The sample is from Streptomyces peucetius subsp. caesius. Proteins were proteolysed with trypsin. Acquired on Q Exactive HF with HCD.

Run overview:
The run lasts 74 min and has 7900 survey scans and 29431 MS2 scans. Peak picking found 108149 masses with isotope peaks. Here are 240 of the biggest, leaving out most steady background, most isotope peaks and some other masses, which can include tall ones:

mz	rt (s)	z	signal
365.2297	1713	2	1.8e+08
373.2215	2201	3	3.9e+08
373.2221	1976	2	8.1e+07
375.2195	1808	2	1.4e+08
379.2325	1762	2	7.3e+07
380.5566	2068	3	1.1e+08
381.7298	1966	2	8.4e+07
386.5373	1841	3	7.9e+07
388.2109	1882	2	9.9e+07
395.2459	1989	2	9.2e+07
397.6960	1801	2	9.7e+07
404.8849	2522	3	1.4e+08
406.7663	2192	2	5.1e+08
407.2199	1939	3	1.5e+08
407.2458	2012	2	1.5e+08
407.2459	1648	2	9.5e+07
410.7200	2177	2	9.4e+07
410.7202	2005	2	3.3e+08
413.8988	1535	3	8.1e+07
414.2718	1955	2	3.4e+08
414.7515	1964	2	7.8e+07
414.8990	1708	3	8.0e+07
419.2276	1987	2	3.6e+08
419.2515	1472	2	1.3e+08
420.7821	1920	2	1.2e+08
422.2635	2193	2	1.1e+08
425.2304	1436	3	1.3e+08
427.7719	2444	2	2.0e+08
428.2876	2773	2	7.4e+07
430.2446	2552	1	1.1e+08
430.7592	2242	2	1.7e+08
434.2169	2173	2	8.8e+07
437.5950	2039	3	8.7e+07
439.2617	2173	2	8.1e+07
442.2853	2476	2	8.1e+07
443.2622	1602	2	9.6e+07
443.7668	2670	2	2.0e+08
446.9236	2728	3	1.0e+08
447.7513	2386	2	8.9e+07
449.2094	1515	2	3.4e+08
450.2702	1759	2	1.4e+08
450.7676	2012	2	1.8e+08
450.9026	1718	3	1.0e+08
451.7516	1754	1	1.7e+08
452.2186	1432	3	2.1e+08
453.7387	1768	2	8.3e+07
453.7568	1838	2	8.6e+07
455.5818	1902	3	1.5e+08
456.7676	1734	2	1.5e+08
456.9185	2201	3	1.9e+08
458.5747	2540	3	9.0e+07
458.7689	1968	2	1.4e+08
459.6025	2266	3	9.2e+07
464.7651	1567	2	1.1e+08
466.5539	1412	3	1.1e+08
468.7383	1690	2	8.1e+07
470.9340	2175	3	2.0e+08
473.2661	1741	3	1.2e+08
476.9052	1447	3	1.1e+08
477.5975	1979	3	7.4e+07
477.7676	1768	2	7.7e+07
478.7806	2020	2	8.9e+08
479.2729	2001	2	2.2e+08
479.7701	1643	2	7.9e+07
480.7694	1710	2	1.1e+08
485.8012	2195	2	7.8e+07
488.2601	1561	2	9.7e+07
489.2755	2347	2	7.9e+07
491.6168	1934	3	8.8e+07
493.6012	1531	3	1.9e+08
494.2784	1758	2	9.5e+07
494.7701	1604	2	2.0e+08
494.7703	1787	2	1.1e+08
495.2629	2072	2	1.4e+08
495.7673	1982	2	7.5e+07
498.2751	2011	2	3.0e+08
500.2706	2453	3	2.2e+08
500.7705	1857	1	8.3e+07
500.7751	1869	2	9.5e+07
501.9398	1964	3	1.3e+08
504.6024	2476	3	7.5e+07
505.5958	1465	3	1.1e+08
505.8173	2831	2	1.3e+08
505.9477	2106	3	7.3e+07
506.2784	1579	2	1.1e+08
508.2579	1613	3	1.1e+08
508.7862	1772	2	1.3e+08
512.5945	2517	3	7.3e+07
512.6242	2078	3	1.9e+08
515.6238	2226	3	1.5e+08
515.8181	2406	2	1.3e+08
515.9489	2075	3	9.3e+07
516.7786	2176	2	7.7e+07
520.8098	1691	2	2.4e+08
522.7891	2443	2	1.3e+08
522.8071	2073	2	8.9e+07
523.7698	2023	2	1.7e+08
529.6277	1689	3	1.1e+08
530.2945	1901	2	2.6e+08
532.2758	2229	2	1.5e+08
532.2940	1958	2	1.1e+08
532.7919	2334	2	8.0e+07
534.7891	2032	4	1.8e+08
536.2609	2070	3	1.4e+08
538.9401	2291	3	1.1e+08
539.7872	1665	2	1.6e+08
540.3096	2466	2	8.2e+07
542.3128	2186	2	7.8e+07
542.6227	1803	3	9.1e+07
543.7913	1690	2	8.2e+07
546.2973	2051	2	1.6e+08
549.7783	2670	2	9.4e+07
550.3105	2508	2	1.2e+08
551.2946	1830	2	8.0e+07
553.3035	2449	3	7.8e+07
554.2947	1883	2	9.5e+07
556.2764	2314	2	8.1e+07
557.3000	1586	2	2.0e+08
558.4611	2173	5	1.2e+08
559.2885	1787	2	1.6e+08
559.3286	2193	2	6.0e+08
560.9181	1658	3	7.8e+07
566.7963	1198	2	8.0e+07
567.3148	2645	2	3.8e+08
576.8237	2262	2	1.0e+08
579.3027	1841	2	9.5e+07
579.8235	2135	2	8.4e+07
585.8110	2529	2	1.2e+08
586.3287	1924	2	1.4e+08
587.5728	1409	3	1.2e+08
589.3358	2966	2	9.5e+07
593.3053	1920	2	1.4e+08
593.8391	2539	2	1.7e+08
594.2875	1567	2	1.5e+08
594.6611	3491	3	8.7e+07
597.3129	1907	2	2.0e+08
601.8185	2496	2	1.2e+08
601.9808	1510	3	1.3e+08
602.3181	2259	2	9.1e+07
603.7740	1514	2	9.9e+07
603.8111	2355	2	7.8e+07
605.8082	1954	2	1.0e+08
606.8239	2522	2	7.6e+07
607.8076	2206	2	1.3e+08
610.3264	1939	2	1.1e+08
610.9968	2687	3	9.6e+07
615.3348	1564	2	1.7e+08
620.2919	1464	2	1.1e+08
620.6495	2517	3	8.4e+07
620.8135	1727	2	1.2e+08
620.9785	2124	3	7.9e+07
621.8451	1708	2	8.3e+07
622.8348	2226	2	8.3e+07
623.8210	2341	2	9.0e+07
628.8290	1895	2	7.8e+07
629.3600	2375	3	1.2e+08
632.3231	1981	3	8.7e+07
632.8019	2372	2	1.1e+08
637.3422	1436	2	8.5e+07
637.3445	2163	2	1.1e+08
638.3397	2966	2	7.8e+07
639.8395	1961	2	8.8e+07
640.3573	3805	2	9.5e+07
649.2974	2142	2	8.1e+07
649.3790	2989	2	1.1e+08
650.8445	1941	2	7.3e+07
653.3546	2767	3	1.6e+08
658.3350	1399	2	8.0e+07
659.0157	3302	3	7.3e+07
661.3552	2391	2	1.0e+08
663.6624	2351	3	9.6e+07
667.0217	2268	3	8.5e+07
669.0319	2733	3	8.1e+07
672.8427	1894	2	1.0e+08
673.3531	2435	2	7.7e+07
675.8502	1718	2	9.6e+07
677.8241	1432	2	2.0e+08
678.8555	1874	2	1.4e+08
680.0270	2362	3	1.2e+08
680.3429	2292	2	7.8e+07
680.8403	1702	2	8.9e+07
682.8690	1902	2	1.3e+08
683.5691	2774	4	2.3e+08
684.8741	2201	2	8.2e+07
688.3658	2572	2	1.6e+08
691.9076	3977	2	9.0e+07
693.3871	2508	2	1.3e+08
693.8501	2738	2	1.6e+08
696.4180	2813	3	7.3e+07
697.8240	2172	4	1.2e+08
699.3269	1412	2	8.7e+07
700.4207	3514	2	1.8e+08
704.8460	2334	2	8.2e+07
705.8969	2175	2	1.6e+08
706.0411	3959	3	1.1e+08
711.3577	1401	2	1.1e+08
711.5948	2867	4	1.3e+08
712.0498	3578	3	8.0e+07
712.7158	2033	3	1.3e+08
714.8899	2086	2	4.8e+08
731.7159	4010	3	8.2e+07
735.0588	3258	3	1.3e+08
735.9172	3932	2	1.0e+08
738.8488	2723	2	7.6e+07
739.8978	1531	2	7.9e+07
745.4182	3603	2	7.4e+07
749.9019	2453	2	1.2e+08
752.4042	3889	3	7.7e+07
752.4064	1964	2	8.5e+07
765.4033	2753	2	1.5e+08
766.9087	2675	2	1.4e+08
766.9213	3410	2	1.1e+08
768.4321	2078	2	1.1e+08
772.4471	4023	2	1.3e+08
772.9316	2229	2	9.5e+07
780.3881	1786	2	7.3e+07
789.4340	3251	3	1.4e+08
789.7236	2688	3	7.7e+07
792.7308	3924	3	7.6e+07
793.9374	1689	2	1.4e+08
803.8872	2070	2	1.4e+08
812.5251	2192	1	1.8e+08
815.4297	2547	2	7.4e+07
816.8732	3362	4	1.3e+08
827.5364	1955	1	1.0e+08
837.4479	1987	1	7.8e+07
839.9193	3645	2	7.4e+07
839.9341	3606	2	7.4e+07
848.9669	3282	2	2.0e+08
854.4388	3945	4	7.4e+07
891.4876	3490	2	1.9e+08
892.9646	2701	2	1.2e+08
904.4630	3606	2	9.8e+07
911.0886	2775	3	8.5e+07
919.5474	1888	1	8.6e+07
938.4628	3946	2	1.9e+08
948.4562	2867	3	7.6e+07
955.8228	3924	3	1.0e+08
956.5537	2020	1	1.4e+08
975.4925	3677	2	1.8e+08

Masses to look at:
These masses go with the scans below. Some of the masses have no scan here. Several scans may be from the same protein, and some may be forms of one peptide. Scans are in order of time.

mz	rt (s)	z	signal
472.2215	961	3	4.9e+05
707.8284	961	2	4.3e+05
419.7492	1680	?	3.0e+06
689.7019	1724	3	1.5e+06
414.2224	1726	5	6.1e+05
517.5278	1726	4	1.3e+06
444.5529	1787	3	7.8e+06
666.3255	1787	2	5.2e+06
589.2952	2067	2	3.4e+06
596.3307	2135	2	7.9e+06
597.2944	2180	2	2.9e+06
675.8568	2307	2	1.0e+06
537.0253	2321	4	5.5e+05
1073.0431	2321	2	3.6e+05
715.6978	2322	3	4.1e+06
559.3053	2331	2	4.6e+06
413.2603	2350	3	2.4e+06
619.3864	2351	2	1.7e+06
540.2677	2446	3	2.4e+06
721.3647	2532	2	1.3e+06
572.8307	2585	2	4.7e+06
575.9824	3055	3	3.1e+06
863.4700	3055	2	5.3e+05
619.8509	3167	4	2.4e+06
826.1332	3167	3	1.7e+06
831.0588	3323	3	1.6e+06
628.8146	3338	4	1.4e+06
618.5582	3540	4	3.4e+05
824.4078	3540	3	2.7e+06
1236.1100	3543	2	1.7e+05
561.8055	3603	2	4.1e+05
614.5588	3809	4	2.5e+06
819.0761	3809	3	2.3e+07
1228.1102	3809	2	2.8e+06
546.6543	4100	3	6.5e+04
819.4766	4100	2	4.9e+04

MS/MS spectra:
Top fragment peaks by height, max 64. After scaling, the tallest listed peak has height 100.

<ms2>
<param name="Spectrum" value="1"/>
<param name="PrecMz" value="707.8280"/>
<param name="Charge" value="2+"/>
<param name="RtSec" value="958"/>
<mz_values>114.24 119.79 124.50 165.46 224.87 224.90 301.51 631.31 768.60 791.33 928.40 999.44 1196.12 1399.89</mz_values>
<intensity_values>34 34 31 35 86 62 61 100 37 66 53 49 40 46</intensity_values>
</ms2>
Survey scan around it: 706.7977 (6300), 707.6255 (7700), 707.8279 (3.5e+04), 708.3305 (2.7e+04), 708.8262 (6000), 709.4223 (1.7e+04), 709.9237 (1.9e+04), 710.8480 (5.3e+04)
Shortlist:
  TGTGVAHC(+57.02)PSSNAR (90%)
Source protein: 8-oxoguanine deaminase (OGH68_30125, A0ABY6IE61)
Matched peaks: 631.31 is y6; 791.33 is y7; 928.40 is y8; 999.44 is y9

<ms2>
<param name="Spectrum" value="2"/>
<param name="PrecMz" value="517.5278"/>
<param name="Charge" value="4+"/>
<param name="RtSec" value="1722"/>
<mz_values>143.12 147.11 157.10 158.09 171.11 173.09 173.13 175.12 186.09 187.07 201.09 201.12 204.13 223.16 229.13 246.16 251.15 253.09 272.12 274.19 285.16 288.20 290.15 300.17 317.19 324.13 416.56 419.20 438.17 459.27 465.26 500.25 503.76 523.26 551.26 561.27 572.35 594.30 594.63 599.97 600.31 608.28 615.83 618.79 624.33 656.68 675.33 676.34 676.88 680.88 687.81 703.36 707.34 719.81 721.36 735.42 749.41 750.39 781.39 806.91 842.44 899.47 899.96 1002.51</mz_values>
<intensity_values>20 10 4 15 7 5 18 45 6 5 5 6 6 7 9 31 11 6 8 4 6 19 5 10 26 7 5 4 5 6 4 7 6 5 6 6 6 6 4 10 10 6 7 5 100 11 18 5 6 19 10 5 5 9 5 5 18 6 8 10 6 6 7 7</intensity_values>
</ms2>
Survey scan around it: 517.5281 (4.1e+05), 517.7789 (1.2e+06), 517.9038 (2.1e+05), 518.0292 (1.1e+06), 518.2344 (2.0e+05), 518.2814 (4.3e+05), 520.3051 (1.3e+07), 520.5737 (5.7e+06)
Shortlist:
  VGINADHLPVNRPHATEAR (99%)
Matched peaks: 143.12 is internal GI-CO; 157.10 is b2; 158.09 is y1-NH3; 171.11 is internal GI; 173.09 is internal AT; 175.12 is y1; 186.09 is internal NA; 187.07 is internal AD; 201.09 is internal EA; 223.16 is internal HL-CO; 229.13 is y2-NH3; 246.16 is y2; 251.15 is internal HL; 253.09 is internal DH; 285.16 is internal GIN; 324.13 is internal ADH; 416.56 is y11+++; 438.17 is internal NADH; 599.97 is y16+++; 615.83 is y11-NH3++; 624.33 is y11++; 656.68 is y18+++; 680.88 is y12++; 707.34 is b7; 749.41 is y13++; 781.39 is y7; 806.91 is y14++; 842.44 is y15++; 899.47 is y16++; 899.96 is y16++ isotope

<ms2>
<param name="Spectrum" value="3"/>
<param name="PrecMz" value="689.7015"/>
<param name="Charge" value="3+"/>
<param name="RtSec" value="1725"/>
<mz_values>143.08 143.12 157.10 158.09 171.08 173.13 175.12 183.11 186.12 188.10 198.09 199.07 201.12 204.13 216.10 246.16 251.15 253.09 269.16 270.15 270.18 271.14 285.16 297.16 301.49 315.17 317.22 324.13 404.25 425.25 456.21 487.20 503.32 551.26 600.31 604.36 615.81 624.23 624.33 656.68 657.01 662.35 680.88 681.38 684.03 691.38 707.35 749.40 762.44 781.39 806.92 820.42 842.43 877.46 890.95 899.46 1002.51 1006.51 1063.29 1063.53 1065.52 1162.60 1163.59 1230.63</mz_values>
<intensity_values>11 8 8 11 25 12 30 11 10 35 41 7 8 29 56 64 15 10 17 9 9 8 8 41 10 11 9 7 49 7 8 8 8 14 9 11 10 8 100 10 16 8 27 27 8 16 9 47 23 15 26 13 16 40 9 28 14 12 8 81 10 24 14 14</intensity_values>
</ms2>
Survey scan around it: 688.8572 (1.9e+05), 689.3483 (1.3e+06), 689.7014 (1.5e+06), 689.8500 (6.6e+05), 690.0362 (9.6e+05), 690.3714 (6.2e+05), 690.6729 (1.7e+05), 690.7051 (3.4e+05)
The same neutral mass as scan 2, in a different charge state and at about the same time. The peaks in common include that scan's y2, y7, y11++, y12++, y13++, y14++, y16++ and y18+++.
Shortlist:
  VGINADHLPVNRPHATEAR (99%)
Matched peaks: 157.10 is b2; 158.09 is y1-NH3; 175.12 is y1; 188.10 is y3++; 246.16 is y2; 270.18 is b3; 285.16 is internal GIN; 324.13 is internal ADH; 615.81 is y11-NH3++; 624.33 is y11++; 656.68 is y18+++; 657.01 is y18+++ isotope; 680.88 is y12++; 681.38 is y12++ isotope; 684.03 is precursor-NH3+++; 707.35 is b7; 749.40 is y13++; 781.39 is y7; 806.92 is y14++; 820.42 is b8; 890.95 is y16-NH3++; 899.46 is y16++; 1230.63 is y11-NH3

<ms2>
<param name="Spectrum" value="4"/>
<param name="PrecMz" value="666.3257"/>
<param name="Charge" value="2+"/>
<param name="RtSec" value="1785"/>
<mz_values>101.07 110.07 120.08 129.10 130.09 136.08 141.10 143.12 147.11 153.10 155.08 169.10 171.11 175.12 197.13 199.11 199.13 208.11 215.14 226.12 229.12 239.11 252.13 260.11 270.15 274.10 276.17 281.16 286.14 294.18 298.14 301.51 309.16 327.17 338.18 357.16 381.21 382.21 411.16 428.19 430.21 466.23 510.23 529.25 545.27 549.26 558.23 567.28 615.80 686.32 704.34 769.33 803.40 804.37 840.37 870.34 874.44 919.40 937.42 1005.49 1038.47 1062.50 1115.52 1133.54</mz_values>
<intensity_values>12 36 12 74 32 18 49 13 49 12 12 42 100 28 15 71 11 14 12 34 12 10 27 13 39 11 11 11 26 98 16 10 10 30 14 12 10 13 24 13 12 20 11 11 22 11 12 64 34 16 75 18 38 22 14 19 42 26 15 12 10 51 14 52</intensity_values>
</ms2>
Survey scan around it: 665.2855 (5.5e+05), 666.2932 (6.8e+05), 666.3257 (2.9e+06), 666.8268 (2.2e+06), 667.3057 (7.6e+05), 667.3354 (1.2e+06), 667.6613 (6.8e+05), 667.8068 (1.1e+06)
Shortlist:
  TPAGMAVHTGDFK (99%)
Matched peaks: 110.07 is imm H; 120.08 is imm F; 129.10 is y1-H2O; 130.09 is y1-NH3; 141.10 is internal PA-CO; 147.11 is y1; 169.10 is internal PA; 171.11 is a2; 199.11 is b2; 226.12 is internal PAG; 239.11 is internal HT; 252.13 is b3-H2O; 260.11 is internal AGM; 270.15 is b3; 274.10 is internal TGD; 276.17 is y2-H2O; 294.18 is y2; 309.16 is b4-H2O; 327.17 is b4; 338.18 is internal VHT; 357.16 is internal PAGM; 411.16 is internal HTGD; 428.19 is internal PAGMA; 466.23 is y4; 529.25 is b6; 549.26 is y5-H2O; 567.28 is y5; 615.80 is y12++; 686.32 is y6-H2O; 704.34 is y6; 803.40 is y7; 874.44 is y8; 1005.49 is y9; 1038.47 is b11; 1062.50 is y10; 1133.54 is y11

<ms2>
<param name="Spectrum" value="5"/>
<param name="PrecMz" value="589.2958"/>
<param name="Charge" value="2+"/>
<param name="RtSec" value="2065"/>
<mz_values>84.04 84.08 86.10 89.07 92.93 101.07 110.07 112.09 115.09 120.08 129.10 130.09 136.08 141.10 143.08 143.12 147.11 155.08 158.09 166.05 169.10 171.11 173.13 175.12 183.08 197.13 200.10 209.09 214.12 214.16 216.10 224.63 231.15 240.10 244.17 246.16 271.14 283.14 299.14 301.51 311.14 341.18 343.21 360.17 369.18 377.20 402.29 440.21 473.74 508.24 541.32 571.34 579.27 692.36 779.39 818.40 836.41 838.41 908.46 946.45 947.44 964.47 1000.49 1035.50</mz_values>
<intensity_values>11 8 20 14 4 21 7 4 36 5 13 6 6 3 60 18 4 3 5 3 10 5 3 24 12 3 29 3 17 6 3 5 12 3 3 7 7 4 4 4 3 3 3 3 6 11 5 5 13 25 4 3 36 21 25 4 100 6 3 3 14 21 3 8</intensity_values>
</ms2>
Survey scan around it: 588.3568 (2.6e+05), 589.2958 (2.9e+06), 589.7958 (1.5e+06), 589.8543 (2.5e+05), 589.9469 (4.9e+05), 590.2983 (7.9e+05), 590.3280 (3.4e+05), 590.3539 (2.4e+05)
Shortlist:
  AAAQGSLAMMAR (99%)
Source protein: 8-oxoguanine deaminase (OGH68_30125, A0ABY6IE61)
Matched peaks: 84.04 is imm Q-NH3; 86.10 is imm L/I; 101.07 is imm Q; 112.09 is imm R-NH3; 115.09 is a2; 143.08 is b2; 158.09 is y1-NH3; 175.12 is y1; 200.10 is internal AQ; 214.12 is b3; 246.16 is y2; 271.14 is internal AAQ; 360.17 is y3-NH3; 377.20 is y3; 473.74 is y9-H2O++; 508.24 is y4; 579.27 is y5; 692.36 is y6; 779.39 is y7; 818.40 is y8-H2O; 836.41 is y8; 946.45 is y9-H2O; 947.44 is y9-NH3; 964.47 is y9; 1035.50 is y10

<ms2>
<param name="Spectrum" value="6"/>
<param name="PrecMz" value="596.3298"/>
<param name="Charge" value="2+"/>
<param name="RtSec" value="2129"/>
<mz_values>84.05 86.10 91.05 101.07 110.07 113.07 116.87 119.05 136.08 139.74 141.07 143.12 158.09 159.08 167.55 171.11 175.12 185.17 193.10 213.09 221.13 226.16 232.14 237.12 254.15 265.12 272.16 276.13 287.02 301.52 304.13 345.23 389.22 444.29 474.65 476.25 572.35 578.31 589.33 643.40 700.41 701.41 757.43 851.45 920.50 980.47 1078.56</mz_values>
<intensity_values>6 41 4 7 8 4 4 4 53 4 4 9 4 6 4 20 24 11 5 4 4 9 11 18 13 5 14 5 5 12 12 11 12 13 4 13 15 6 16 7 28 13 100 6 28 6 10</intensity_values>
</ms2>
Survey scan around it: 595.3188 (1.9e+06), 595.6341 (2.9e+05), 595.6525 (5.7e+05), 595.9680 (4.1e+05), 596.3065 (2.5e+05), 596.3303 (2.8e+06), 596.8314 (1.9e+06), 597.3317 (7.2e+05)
Shortlist:
  LGTYGGAQVLGR (99%)
Source protein: 8-oxoguanine deaminase (OGH68_30125, A0ABY6IE61)
Matched peaks: 84.05 is imm Q-NH3; 86.10 is imm L/I; 101.07 is imm Q; 136.08 is imm Y; 141.07 is internal GT-H2O; 143.12 is a2; 158.09 is y1-NH3; 159.08 is internal GT; 171.11 is b2; 175.12 is y1; 232.14 is y2; 237.12 is internal TY-CO; 254.15 is b3-H2O; 265.12 is internal TY; 272.16 is b3; 345.23 is y3; 444.29 is y4; 572.35 is y5; 643.40 is y6; 700.41 is y7; 757.43 is y8; 920.50 is y9; 1078.56 is y11

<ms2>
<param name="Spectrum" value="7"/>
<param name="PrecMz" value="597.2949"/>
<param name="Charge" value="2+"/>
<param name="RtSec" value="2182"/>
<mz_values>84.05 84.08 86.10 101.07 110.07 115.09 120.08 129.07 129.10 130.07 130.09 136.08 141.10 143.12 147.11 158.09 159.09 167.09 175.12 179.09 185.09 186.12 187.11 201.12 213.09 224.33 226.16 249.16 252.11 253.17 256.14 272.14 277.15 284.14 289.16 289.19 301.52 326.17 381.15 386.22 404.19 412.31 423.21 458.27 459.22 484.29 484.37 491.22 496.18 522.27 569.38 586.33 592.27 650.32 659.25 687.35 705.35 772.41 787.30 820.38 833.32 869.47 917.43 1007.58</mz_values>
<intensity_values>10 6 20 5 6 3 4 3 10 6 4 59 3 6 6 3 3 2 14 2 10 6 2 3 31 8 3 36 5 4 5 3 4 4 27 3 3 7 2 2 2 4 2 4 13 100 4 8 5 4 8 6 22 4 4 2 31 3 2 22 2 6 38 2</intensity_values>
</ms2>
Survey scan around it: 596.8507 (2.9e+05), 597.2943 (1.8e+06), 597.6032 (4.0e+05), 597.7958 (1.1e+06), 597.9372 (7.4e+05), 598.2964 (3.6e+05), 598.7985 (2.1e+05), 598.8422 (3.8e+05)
Shortlist:
  YLPDLTSDNR (99%)
Matched peaks: 86.10 is imm L/I; 136.08 is imm Y; 158.09 is y1-NH3; 175.12 is y1; 185.09 is internal PD-CO; 213.09 is internal PD; 249.16 is a2; 272.14 is y2-NH3; 277.15 is b2; 289.16 is y2; 326.17 is internal LPD; 404.19 is y3; 459.22 is y8++; 491.22 is y4; 592.27 is y5; 687.35 is y6-H2O; 705.35 is y6; 820.38 is y7; 917.43 is y8

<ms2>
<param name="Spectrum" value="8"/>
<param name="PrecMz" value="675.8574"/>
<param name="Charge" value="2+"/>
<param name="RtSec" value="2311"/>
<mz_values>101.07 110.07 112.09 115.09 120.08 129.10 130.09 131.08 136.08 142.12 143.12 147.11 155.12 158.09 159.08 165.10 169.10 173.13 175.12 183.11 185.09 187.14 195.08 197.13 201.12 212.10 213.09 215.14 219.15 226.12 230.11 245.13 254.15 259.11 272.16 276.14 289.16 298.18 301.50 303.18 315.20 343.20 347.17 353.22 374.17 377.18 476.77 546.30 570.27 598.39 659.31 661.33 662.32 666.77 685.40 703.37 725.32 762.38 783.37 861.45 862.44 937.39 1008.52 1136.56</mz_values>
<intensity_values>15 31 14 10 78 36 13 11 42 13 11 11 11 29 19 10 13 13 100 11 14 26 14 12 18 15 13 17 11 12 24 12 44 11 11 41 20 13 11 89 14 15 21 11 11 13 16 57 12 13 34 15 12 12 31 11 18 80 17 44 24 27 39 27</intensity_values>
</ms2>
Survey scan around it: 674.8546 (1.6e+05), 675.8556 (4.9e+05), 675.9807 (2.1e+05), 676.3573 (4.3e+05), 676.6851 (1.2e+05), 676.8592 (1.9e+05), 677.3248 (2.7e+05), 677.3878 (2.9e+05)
Shortlist:
  LTGAFVTDAATAGR (99%)
Source protein: FGGY family carbohydrate kinase (OGH68_33250, A0ABY6IFP1)
Matched peaks: 112.09 is imm R-NH3; 120.08 is imm F; 131.08 is internal TG-CO; 158.09 is y1-NH3; 159.08 is internal TG; 173.13 is internal VT-CO; 175.12 is y1; 183.11 is internal VT-H2O; 187.14 is a2; 197.13 is b2-H2O; 201.12 is internal VT; 212.10 is internal TGA-H2O; 215.14 is b2; 230.11 is internal TGA; 254.15 is b3-H2O; 272.16 is b3; 276.14 is internal GAF; 303.18 is y3; 315.20 is a4; 343.20 is b4; 377.18 is internal TGAF; 546.30 is y6; 661.33 is y7; 762.38 is y8; 861.45 is y9; 1008.52 is y10; 1136.56 is y12

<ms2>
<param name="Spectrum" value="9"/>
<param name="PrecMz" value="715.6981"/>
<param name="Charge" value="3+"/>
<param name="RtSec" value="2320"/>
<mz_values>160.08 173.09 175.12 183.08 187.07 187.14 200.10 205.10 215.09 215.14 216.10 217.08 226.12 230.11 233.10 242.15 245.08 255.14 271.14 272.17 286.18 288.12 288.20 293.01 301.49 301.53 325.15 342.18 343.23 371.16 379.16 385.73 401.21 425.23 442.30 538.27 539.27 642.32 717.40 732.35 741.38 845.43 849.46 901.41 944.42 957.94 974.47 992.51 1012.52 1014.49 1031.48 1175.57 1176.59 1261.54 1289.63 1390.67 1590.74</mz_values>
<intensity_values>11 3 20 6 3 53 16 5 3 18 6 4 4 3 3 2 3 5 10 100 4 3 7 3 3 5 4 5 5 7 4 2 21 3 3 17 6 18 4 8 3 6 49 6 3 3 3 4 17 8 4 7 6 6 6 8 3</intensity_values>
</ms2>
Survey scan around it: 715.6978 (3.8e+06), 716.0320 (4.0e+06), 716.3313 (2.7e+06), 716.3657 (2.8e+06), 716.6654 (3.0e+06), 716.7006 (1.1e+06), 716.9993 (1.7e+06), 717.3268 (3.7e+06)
Shortlist:
  TIAQAAAQTNYYPTIHPER (98%)
Matched peaks: 175.12 is y1; 187.14 is a2; 200.10 is internal AQ; 215.14 is b2; 216.10 is internal TN; 230.11 is internal QT; 271.14 is internal AQA; 286.18 is b3; 342.18 is internal AQAA; 379.16 is internal TNY; 401.21 is y3; 425.23 is y7++; 538.27 is y4; 849.46 is y7; 1012.52 is y8; 1175.57 is y9; 1289.63 is y10; 1390.67 is y11

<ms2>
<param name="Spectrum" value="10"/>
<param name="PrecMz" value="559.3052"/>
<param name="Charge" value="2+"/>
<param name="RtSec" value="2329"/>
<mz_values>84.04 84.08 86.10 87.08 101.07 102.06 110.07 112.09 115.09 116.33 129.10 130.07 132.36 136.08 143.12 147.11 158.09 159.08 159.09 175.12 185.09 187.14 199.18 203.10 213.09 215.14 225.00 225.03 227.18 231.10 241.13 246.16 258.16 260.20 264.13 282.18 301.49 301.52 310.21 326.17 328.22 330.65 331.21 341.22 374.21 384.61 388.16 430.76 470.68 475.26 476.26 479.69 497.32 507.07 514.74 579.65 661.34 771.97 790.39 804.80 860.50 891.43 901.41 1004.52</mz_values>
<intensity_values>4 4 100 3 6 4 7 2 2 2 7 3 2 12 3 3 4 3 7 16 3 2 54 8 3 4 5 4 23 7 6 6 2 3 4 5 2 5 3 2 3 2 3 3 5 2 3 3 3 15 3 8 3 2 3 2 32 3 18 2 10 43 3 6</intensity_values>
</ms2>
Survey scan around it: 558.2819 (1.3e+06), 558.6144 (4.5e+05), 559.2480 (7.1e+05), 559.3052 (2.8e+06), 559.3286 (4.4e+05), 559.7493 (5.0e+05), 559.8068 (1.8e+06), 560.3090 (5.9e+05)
Shortlist:
  ILTEWTQAR (99%)
Matched peaks: 84.04 is imm E-H2O; 86.10 is imm L/I; 101.07 is imm Q; 102.06 is imm E; 112.09 is imm R-NH3; 158.09 is y1-NH3; 159.09 is imm W; 175.12 is y1; 187.14 is internal LT-CO; 199.18 is a2; 203.10 is internal TE-CO; 213.09 is internal TE-H2O; 215.14 is internal LT; 227.18 is b2; 231.10 is internal TE; 246.16 is y2; 310.21 is b3-H2O; 328.22 is b3; 374.21 is y3; 475.26 is y4; 661.34 is y5; 790.39 is y6; 891.43 is y7; 1004.52 is y8

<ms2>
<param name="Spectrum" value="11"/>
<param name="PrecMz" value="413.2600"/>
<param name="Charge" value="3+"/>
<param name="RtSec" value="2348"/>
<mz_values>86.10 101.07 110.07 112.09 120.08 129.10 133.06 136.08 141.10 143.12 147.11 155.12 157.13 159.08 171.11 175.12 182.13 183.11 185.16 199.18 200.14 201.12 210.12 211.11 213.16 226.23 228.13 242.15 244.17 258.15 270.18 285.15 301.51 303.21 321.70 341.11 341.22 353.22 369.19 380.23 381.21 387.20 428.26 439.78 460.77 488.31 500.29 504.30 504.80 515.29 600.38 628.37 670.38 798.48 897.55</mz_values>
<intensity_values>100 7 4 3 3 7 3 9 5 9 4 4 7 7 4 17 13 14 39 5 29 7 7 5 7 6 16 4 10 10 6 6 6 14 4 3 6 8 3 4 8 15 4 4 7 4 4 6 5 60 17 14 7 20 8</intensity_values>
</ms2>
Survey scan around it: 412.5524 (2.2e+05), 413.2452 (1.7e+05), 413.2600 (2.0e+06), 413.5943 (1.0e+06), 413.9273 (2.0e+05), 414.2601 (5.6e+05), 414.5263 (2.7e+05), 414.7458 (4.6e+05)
Shortlist:
  LVQVGLLPDRK (99%)
Matched peaks: 86.10 is imm L/I; 101.07 is imm Q; 112.09 is imm R-NH3; 129.10 is y1-H2O; 143.12 is internal GL-CO; 147.11 is y1; 171.11 is internal GL; 185.16 is a2; 200.14 is internal VQ-CO; 213.16 is b2; 228.13 is internal VQ; 258.15 is y4++; 270.18 is internal VGL; 285.15 is internal QVG; 303.21 is y2; 341.22 is b3; 369.19 is internal PDR; 504.30 is y9-H2O++; 504.80 is y9-NH3++; 515.29 is y4; 628.37 is y5; 798.48 is y7; 897.55 is y8

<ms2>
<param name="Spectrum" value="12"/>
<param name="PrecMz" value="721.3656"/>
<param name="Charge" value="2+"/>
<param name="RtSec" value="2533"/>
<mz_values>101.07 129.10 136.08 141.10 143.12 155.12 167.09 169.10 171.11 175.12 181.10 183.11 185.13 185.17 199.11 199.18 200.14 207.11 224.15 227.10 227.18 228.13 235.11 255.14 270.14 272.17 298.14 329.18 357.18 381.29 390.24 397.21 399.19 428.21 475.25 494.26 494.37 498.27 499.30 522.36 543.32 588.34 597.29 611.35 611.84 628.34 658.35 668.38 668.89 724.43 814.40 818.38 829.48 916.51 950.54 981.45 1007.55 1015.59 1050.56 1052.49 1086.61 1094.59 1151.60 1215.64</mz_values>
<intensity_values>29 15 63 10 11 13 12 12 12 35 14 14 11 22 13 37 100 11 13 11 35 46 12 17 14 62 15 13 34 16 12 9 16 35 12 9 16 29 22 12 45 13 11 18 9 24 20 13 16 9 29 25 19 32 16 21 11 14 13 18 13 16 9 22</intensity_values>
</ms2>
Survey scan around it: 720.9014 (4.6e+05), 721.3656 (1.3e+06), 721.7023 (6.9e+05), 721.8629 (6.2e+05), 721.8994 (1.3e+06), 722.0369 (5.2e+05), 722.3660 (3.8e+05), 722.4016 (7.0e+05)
Shortlist:
  LLYAYC(+57.02)DATVPR (99%)
Matched peaks: 136.08 is imm Y; 175.12 is y1; 199.18 is a2; 227.18 is b2; 255.14 is y2-NH3; 272.17 is y2; 390.24 is b3; 543.32 is y5; 658.35 is y6; 818.38 is y7; 981.45 is y8; 1052.49 is y9

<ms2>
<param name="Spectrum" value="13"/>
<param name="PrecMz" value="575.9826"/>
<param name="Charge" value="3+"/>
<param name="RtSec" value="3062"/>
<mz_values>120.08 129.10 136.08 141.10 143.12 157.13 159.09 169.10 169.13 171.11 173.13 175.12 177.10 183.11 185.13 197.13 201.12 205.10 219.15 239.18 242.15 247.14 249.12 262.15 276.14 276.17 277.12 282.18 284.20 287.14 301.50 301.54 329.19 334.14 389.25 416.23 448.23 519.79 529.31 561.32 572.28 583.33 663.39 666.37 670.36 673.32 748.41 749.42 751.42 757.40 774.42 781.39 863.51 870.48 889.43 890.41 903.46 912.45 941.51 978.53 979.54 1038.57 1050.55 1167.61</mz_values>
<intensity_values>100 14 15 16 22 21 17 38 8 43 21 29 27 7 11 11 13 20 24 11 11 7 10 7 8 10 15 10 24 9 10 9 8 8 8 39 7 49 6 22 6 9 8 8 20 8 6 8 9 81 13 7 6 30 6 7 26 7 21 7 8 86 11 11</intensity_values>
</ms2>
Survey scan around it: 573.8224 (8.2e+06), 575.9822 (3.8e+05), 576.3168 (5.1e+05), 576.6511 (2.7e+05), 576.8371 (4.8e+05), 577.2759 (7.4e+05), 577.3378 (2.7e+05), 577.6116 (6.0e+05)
Shortlist:
  LGLAGFEPAISSGHLTR (99%)
Matched peaks: 120.08 is imm F; 141.10 is internal PA-CO; 143.12 is a2; 157.13 is internal LA-CO; 169.10 is internal PA; 171.11 is b2; 173.13 is internal IS-CO; 175.12 is y1; 177.10 is internal GF-CO; 183.11 is internal IS-H2O; 185.13 is internal LA; 201.12 is internal IS; 205.10 is internal GF; 242.15 is internal GLA; 249.12 is internal FE-CO; 276.17 is y2; 277.12 is internal FE; 282.18 is internal PAI; 284.20 is b3; 334.14 is internal GFE; 389.25 is y3; 519.79 is y10++; 583.33 is y5; 670.36 is y6; 757.40 is y7; 870.48 is y8; 941.51 is y9; 1038.57 is y10; 1167.61 is y11

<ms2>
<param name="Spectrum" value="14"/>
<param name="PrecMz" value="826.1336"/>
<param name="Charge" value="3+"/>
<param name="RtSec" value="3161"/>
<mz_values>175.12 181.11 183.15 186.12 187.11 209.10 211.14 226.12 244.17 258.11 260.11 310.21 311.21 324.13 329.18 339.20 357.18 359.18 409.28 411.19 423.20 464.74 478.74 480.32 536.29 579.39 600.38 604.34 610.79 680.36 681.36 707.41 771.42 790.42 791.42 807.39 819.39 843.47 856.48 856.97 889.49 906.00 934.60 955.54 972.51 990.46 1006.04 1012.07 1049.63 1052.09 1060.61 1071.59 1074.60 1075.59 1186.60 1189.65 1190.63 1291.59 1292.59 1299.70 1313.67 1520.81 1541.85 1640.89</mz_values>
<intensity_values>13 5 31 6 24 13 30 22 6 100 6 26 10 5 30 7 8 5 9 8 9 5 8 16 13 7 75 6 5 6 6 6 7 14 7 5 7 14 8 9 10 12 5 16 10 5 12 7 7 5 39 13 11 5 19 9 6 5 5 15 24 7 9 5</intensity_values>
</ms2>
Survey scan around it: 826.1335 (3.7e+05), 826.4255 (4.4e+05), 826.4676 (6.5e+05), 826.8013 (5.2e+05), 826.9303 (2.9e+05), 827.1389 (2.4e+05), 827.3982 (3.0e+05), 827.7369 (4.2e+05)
Shortlist:
  AADVPIVVAVNKIDVEGADPTKVR (99%)
Matched peaks: 175.12 is y1; 183.15 is internal PI-CO; 211.14 is internal PI; 258.11 is b3; 310.21 is internal VPI; 329.18 is a4; 357.18 is b4; 409.28 is internal VPIV; 480.32 is internal PIVVA; 536.29 is y10++; 579.39 is internal PIVVAV; 600.38 is y5; 771.42 is y14++; 843.47 is y8; 856.48 is y16++; 856.97 is y16++ isotope; 906.00 is y17++; 955.54 is y18++; 972.51 is y9; 1012.07 is y19++; 1052.09 is y20-NH3++; 1060.61 is y20++; 1071.59 is y10; 1186.60 is y11; 1299.70 is y12; 1541.85 is y14; 1640.89 is y15

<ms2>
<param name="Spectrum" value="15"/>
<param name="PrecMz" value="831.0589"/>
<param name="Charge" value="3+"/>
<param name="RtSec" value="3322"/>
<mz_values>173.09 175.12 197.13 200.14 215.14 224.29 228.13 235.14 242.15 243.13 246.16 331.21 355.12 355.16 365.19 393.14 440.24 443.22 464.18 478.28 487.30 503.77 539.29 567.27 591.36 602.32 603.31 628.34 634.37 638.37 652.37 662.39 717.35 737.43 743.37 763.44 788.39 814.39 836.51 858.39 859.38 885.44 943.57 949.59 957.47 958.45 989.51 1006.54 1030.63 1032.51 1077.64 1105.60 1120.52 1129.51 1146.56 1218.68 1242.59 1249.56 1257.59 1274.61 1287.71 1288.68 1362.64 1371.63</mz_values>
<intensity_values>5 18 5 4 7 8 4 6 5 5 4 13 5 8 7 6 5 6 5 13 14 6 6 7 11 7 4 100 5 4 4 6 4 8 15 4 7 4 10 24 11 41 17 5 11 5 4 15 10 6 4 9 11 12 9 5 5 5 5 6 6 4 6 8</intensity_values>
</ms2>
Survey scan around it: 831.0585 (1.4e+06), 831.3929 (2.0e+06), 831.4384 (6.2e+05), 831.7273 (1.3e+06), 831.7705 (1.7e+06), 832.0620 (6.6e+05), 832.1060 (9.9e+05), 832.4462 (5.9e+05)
Shortlist:
  GGYDAVLC(+57.02)HGVLEYVDDPAEGVR (99%)
Matched peaks: 175.12 is y1; 331.21 is y3; 355.12 is internal C(+57.02)HG; 355.16 is internal PAEG; 393.14 is b4; 443.22 is y4-NH3; 464.18 is b5; 628.34 is y6; 743.37 is y7; 858.39 is y8; 957.47 is y9; 1120.52 is y10; 1129.51 is b11; 1242.59 is b12; 1249.56 is y11; 1362.64 is y12; 1371.63 is b13

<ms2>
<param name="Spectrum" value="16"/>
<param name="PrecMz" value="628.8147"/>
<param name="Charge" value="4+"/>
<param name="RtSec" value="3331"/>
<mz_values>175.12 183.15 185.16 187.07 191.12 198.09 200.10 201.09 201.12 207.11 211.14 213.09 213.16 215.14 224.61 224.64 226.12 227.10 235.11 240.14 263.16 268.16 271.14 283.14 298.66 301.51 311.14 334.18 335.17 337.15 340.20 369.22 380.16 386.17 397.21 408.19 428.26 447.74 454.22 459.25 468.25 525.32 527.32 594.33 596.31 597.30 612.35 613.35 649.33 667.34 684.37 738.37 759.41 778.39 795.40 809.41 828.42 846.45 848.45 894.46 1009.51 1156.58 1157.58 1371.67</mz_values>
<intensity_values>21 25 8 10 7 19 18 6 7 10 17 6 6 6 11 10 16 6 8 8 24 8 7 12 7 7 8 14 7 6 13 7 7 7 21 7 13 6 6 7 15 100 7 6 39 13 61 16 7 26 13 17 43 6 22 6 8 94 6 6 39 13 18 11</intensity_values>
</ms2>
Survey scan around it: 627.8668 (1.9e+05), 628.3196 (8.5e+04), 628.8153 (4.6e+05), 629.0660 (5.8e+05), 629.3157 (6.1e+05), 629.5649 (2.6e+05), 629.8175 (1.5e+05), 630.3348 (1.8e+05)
Shortlist:
  (+57.02)-AAPLGEAGAAQVGSAFYSFSPAMVR (35%)
  something unlisted (65%)
Matched peaks: 175.12 is y1; 200.10 is b2; 447.74 is y8++; 596.31 is b6; 649.33 is b7-H2O; 667.34 is b7; 795.40 is b9; 894.46 is y8

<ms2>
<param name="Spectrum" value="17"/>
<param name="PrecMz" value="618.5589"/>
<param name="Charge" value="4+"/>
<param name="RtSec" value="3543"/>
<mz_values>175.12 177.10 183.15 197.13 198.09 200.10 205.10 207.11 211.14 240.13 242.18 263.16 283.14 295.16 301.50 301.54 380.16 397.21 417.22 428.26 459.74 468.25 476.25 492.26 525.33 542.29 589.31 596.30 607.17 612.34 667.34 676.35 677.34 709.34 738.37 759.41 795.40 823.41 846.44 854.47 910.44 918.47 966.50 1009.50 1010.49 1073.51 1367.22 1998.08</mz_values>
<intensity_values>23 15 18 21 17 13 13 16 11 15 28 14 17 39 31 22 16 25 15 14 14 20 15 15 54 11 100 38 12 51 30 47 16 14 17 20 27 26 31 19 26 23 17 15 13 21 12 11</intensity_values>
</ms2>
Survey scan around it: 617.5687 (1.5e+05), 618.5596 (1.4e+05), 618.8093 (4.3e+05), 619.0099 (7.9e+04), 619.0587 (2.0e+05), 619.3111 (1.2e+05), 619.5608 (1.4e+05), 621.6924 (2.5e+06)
Shortlist:
  AAPLGEAGAAQVGSAFYSFSPAM(+15.99)VR (90%)
Matched peaks: 175.12 is y1; 200.10 is internal AGA; 240.13 is b3; 263.16 is y5-CH4SO++; 295.16 is y5++; 397.21 is internal PLGE; 428.26 is y4-CH4SO; 468.25 is internal PLGEA; 492.26 is y4; 589.31 is y5; 612.34 is y6-CH4SO; 667.34 is b8; 676.35 is y6; 709.34 is y13-H2O++; 738.37 is b9; 759.41 is y7-CH4SO; 823.41 is y7; 846.44 is y8-CH4SO; 910.44 is y8; 1009.50 is y9-CH4SO; 1073.51 is y9

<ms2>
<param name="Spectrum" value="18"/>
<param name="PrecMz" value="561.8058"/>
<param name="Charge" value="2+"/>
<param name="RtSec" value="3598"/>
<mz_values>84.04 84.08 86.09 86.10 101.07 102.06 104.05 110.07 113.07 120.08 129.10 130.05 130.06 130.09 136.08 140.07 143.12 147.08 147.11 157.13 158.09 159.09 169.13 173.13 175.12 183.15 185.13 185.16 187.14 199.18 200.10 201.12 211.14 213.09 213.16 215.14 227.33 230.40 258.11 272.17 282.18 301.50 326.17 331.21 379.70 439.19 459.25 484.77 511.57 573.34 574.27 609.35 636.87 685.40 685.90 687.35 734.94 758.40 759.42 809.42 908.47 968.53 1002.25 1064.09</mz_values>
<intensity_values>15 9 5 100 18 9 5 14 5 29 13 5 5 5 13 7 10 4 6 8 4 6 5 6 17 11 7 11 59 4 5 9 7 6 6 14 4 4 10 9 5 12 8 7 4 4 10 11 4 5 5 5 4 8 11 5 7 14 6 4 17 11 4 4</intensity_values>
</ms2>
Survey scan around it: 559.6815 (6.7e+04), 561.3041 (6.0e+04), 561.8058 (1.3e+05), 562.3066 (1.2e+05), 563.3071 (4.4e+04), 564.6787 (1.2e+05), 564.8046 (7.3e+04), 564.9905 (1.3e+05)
Shortlist:
  TLVREDHPR (80%)
  something unlisted (20%)
Matched peaks: 84.04 is imm E-H2O; 86.10 is imm L/I; 102.06 is imm E; 110.07 is imm H; 158.09 is y1-NH3; 175.12 is y1; 187.14 is a2; 215.14 is b2; 272.17 is y2; 908.47 is y7

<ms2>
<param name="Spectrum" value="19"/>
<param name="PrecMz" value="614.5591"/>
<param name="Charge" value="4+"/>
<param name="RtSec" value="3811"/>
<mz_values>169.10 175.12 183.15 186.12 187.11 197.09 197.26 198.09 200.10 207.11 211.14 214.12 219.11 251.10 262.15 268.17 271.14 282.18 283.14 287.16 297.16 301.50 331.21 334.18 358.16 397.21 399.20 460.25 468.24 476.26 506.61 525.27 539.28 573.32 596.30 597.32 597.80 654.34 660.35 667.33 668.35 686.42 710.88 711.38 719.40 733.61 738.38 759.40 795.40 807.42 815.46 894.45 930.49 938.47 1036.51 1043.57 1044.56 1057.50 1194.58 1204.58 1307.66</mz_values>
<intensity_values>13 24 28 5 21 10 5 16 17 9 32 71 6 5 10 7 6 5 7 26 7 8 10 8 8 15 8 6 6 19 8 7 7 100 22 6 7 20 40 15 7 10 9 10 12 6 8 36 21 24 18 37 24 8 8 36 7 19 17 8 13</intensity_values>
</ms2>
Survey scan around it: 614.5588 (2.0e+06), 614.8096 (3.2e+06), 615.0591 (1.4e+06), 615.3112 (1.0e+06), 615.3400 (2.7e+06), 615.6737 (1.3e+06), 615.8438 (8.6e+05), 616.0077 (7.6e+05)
Compared with scan 17, the neutral mass is about 16.00 Da lighter. Recurring here: that scan's b8, b9 and y1. Shifted by that mass, divided by the ion's charge: scan 17's y4 to 476.26, y5 to 573.32, y5++ to 287.16, y6 to 660.35, y7 to 807.42.
Shortlist:
  AAPLGEAGAAQVGSAFYSFSPAMVR (90%)
Matched peaks: 175.12 is y1; 200.10 is internal AGA; 268.17 is internal PLG; 271.14 is internal AAQ; 282.18 is internal APL; 287.16 is y5++; 397.21 is internal PLGE; 399.20 is internal PAMV; 468.24 is internal PLGEA; 476.26 is y4; 525.27 is internal PLGEAG; 539.28 is b6; 573.32 is y5; 660.35 is y6; 667.33 is b8; 738.38 is b9; 807.42 is y7; 894.45 is y8; 1057.50 is y9; 1204.58 is y10
Likely interfering peptide: VNIPLLSAAMDKVTESR, 3+, precursor 615.34. Ions: 214.12 is b2; 262.15 is y2; 719.40 is y6; 1036.51 is y9; 1194.58 is y11; 1307.66 is y12

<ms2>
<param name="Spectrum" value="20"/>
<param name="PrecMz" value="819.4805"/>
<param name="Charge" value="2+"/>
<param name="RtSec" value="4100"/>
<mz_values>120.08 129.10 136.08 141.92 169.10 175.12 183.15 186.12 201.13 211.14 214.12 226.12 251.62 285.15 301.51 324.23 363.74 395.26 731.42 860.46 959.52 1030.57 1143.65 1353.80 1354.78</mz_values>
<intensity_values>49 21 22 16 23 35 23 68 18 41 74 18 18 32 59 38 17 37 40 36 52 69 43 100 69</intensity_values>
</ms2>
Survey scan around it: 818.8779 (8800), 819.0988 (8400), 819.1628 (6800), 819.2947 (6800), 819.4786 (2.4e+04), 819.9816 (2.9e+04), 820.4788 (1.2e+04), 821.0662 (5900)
Shortlist:
  NVAPLLAVEAMAVALR (90%)
Matched peaks: 169.10 is internal AP; 175.12 is y1; 183.15 is internal PL-CO; 186.12 is a2; 211.14 is internal PL; 214.12 is b2; 285.15 is b3; 324.23 is internal PLL; 395.26 is internal APLL; 731.42 is y7; 860.46 is y8; 959.52 is y9; 1030.57 is y10; 1143.65 is y11; 1353.80 is y13

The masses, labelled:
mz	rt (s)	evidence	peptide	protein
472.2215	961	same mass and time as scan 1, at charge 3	TGTGVAHC(+57.02)PSSNAR	8-oxoguanine deaminase (A0ABY6IE61)
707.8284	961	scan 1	TGTGVAHC(+57.02)PSSNAR	8-oxoguanine deaminase (A0ABY6IE61)
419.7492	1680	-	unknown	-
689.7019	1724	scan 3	VGINADHLPVNRPHATEAR	-
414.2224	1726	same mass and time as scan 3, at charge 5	VGINADHLPVNRPHATEAR	-
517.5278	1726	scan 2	VGINADHLPVNRPHATEAR	-
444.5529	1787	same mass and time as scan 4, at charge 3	TPAGMAVHTGDFK	-
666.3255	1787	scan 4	TPAGMAVHTGDFK	-
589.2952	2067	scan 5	AAAQGSLAMMAR	8-oxoguanine deaminase (A0ABY6IE61)
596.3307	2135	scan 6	LGTYGGAQVLGR	8-oxoguanine deaminase (A0ABY6IE61)
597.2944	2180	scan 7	YLPDLTSDNR	-
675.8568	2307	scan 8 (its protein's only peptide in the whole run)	LTGAFVTDAATAGR	FGGY family carbohydrate kinase (A0ABY6IFP1) (rests on one peptide)
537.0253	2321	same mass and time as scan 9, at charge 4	TIAQAAAQTNYYPTIHPER	-
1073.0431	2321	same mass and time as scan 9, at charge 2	TIAQAAAQTNYYPTIHPER	-
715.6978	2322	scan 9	TIAQAAAQTNYYPTIHPER	-
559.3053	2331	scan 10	ILTEWTQAR	-
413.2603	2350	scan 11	LVQVGLLPDRK	-
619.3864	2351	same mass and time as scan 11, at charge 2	LVQVGLLPDRK	-
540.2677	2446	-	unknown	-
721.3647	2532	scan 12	LLYAYC(+57.02)DATVPR	-
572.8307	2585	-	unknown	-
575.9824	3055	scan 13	LGLAGFEPAISSGHLTR	-
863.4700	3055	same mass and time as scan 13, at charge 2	LGLAGFEPAISSGHLTR	-
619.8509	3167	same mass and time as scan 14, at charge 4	AADVPIVVAVNKIDVEGADPTKVR	-
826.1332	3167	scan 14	AADVPIVVAVNKIDVEGADPTKVR	-
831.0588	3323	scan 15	GGYDAVLC(+57.02)HGVLEYVDDPAEGVR	-
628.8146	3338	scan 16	(+57.02)-AAPLGEAGAAQVGSAFYSFSPAMVR (only a guess)	-
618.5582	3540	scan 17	AAPLGEAGAAQVGSAFYSFSPAM(+15.99)VR	-
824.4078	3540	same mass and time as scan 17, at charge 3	AAPLGEAGAAQVGSAFYSFSPAM(+15.99)VR	-
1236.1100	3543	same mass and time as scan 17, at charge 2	AAPLGEAGAAQVGSAFYSFSPAM(+15.99)VR	-
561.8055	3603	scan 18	TLVREDHPR (uncertain)	-
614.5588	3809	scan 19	AAPLGEAGAAQVGSAFYSFSPAMVR	-
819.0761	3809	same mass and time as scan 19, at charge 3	AAPLGEAGAAQVGSAFYSFSPAMVR	-
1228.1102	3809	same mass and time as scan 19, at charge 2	AAPLGEAGAAQVGSAFYSFSPAMVR	-
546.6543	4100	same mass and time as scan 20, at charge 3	NVAPLLAVEAMAVALR	-
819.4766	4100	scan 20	NVAPLLAVEAMAVALR	-

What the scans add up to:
- Scans 1, 5 and 6: 3 peptides of 8-oxoguanine deaminase (OGH68_30125, A0ABY6IE61). These scans cover residues 115-126, 295-308 and 370-381 of its 466 residues.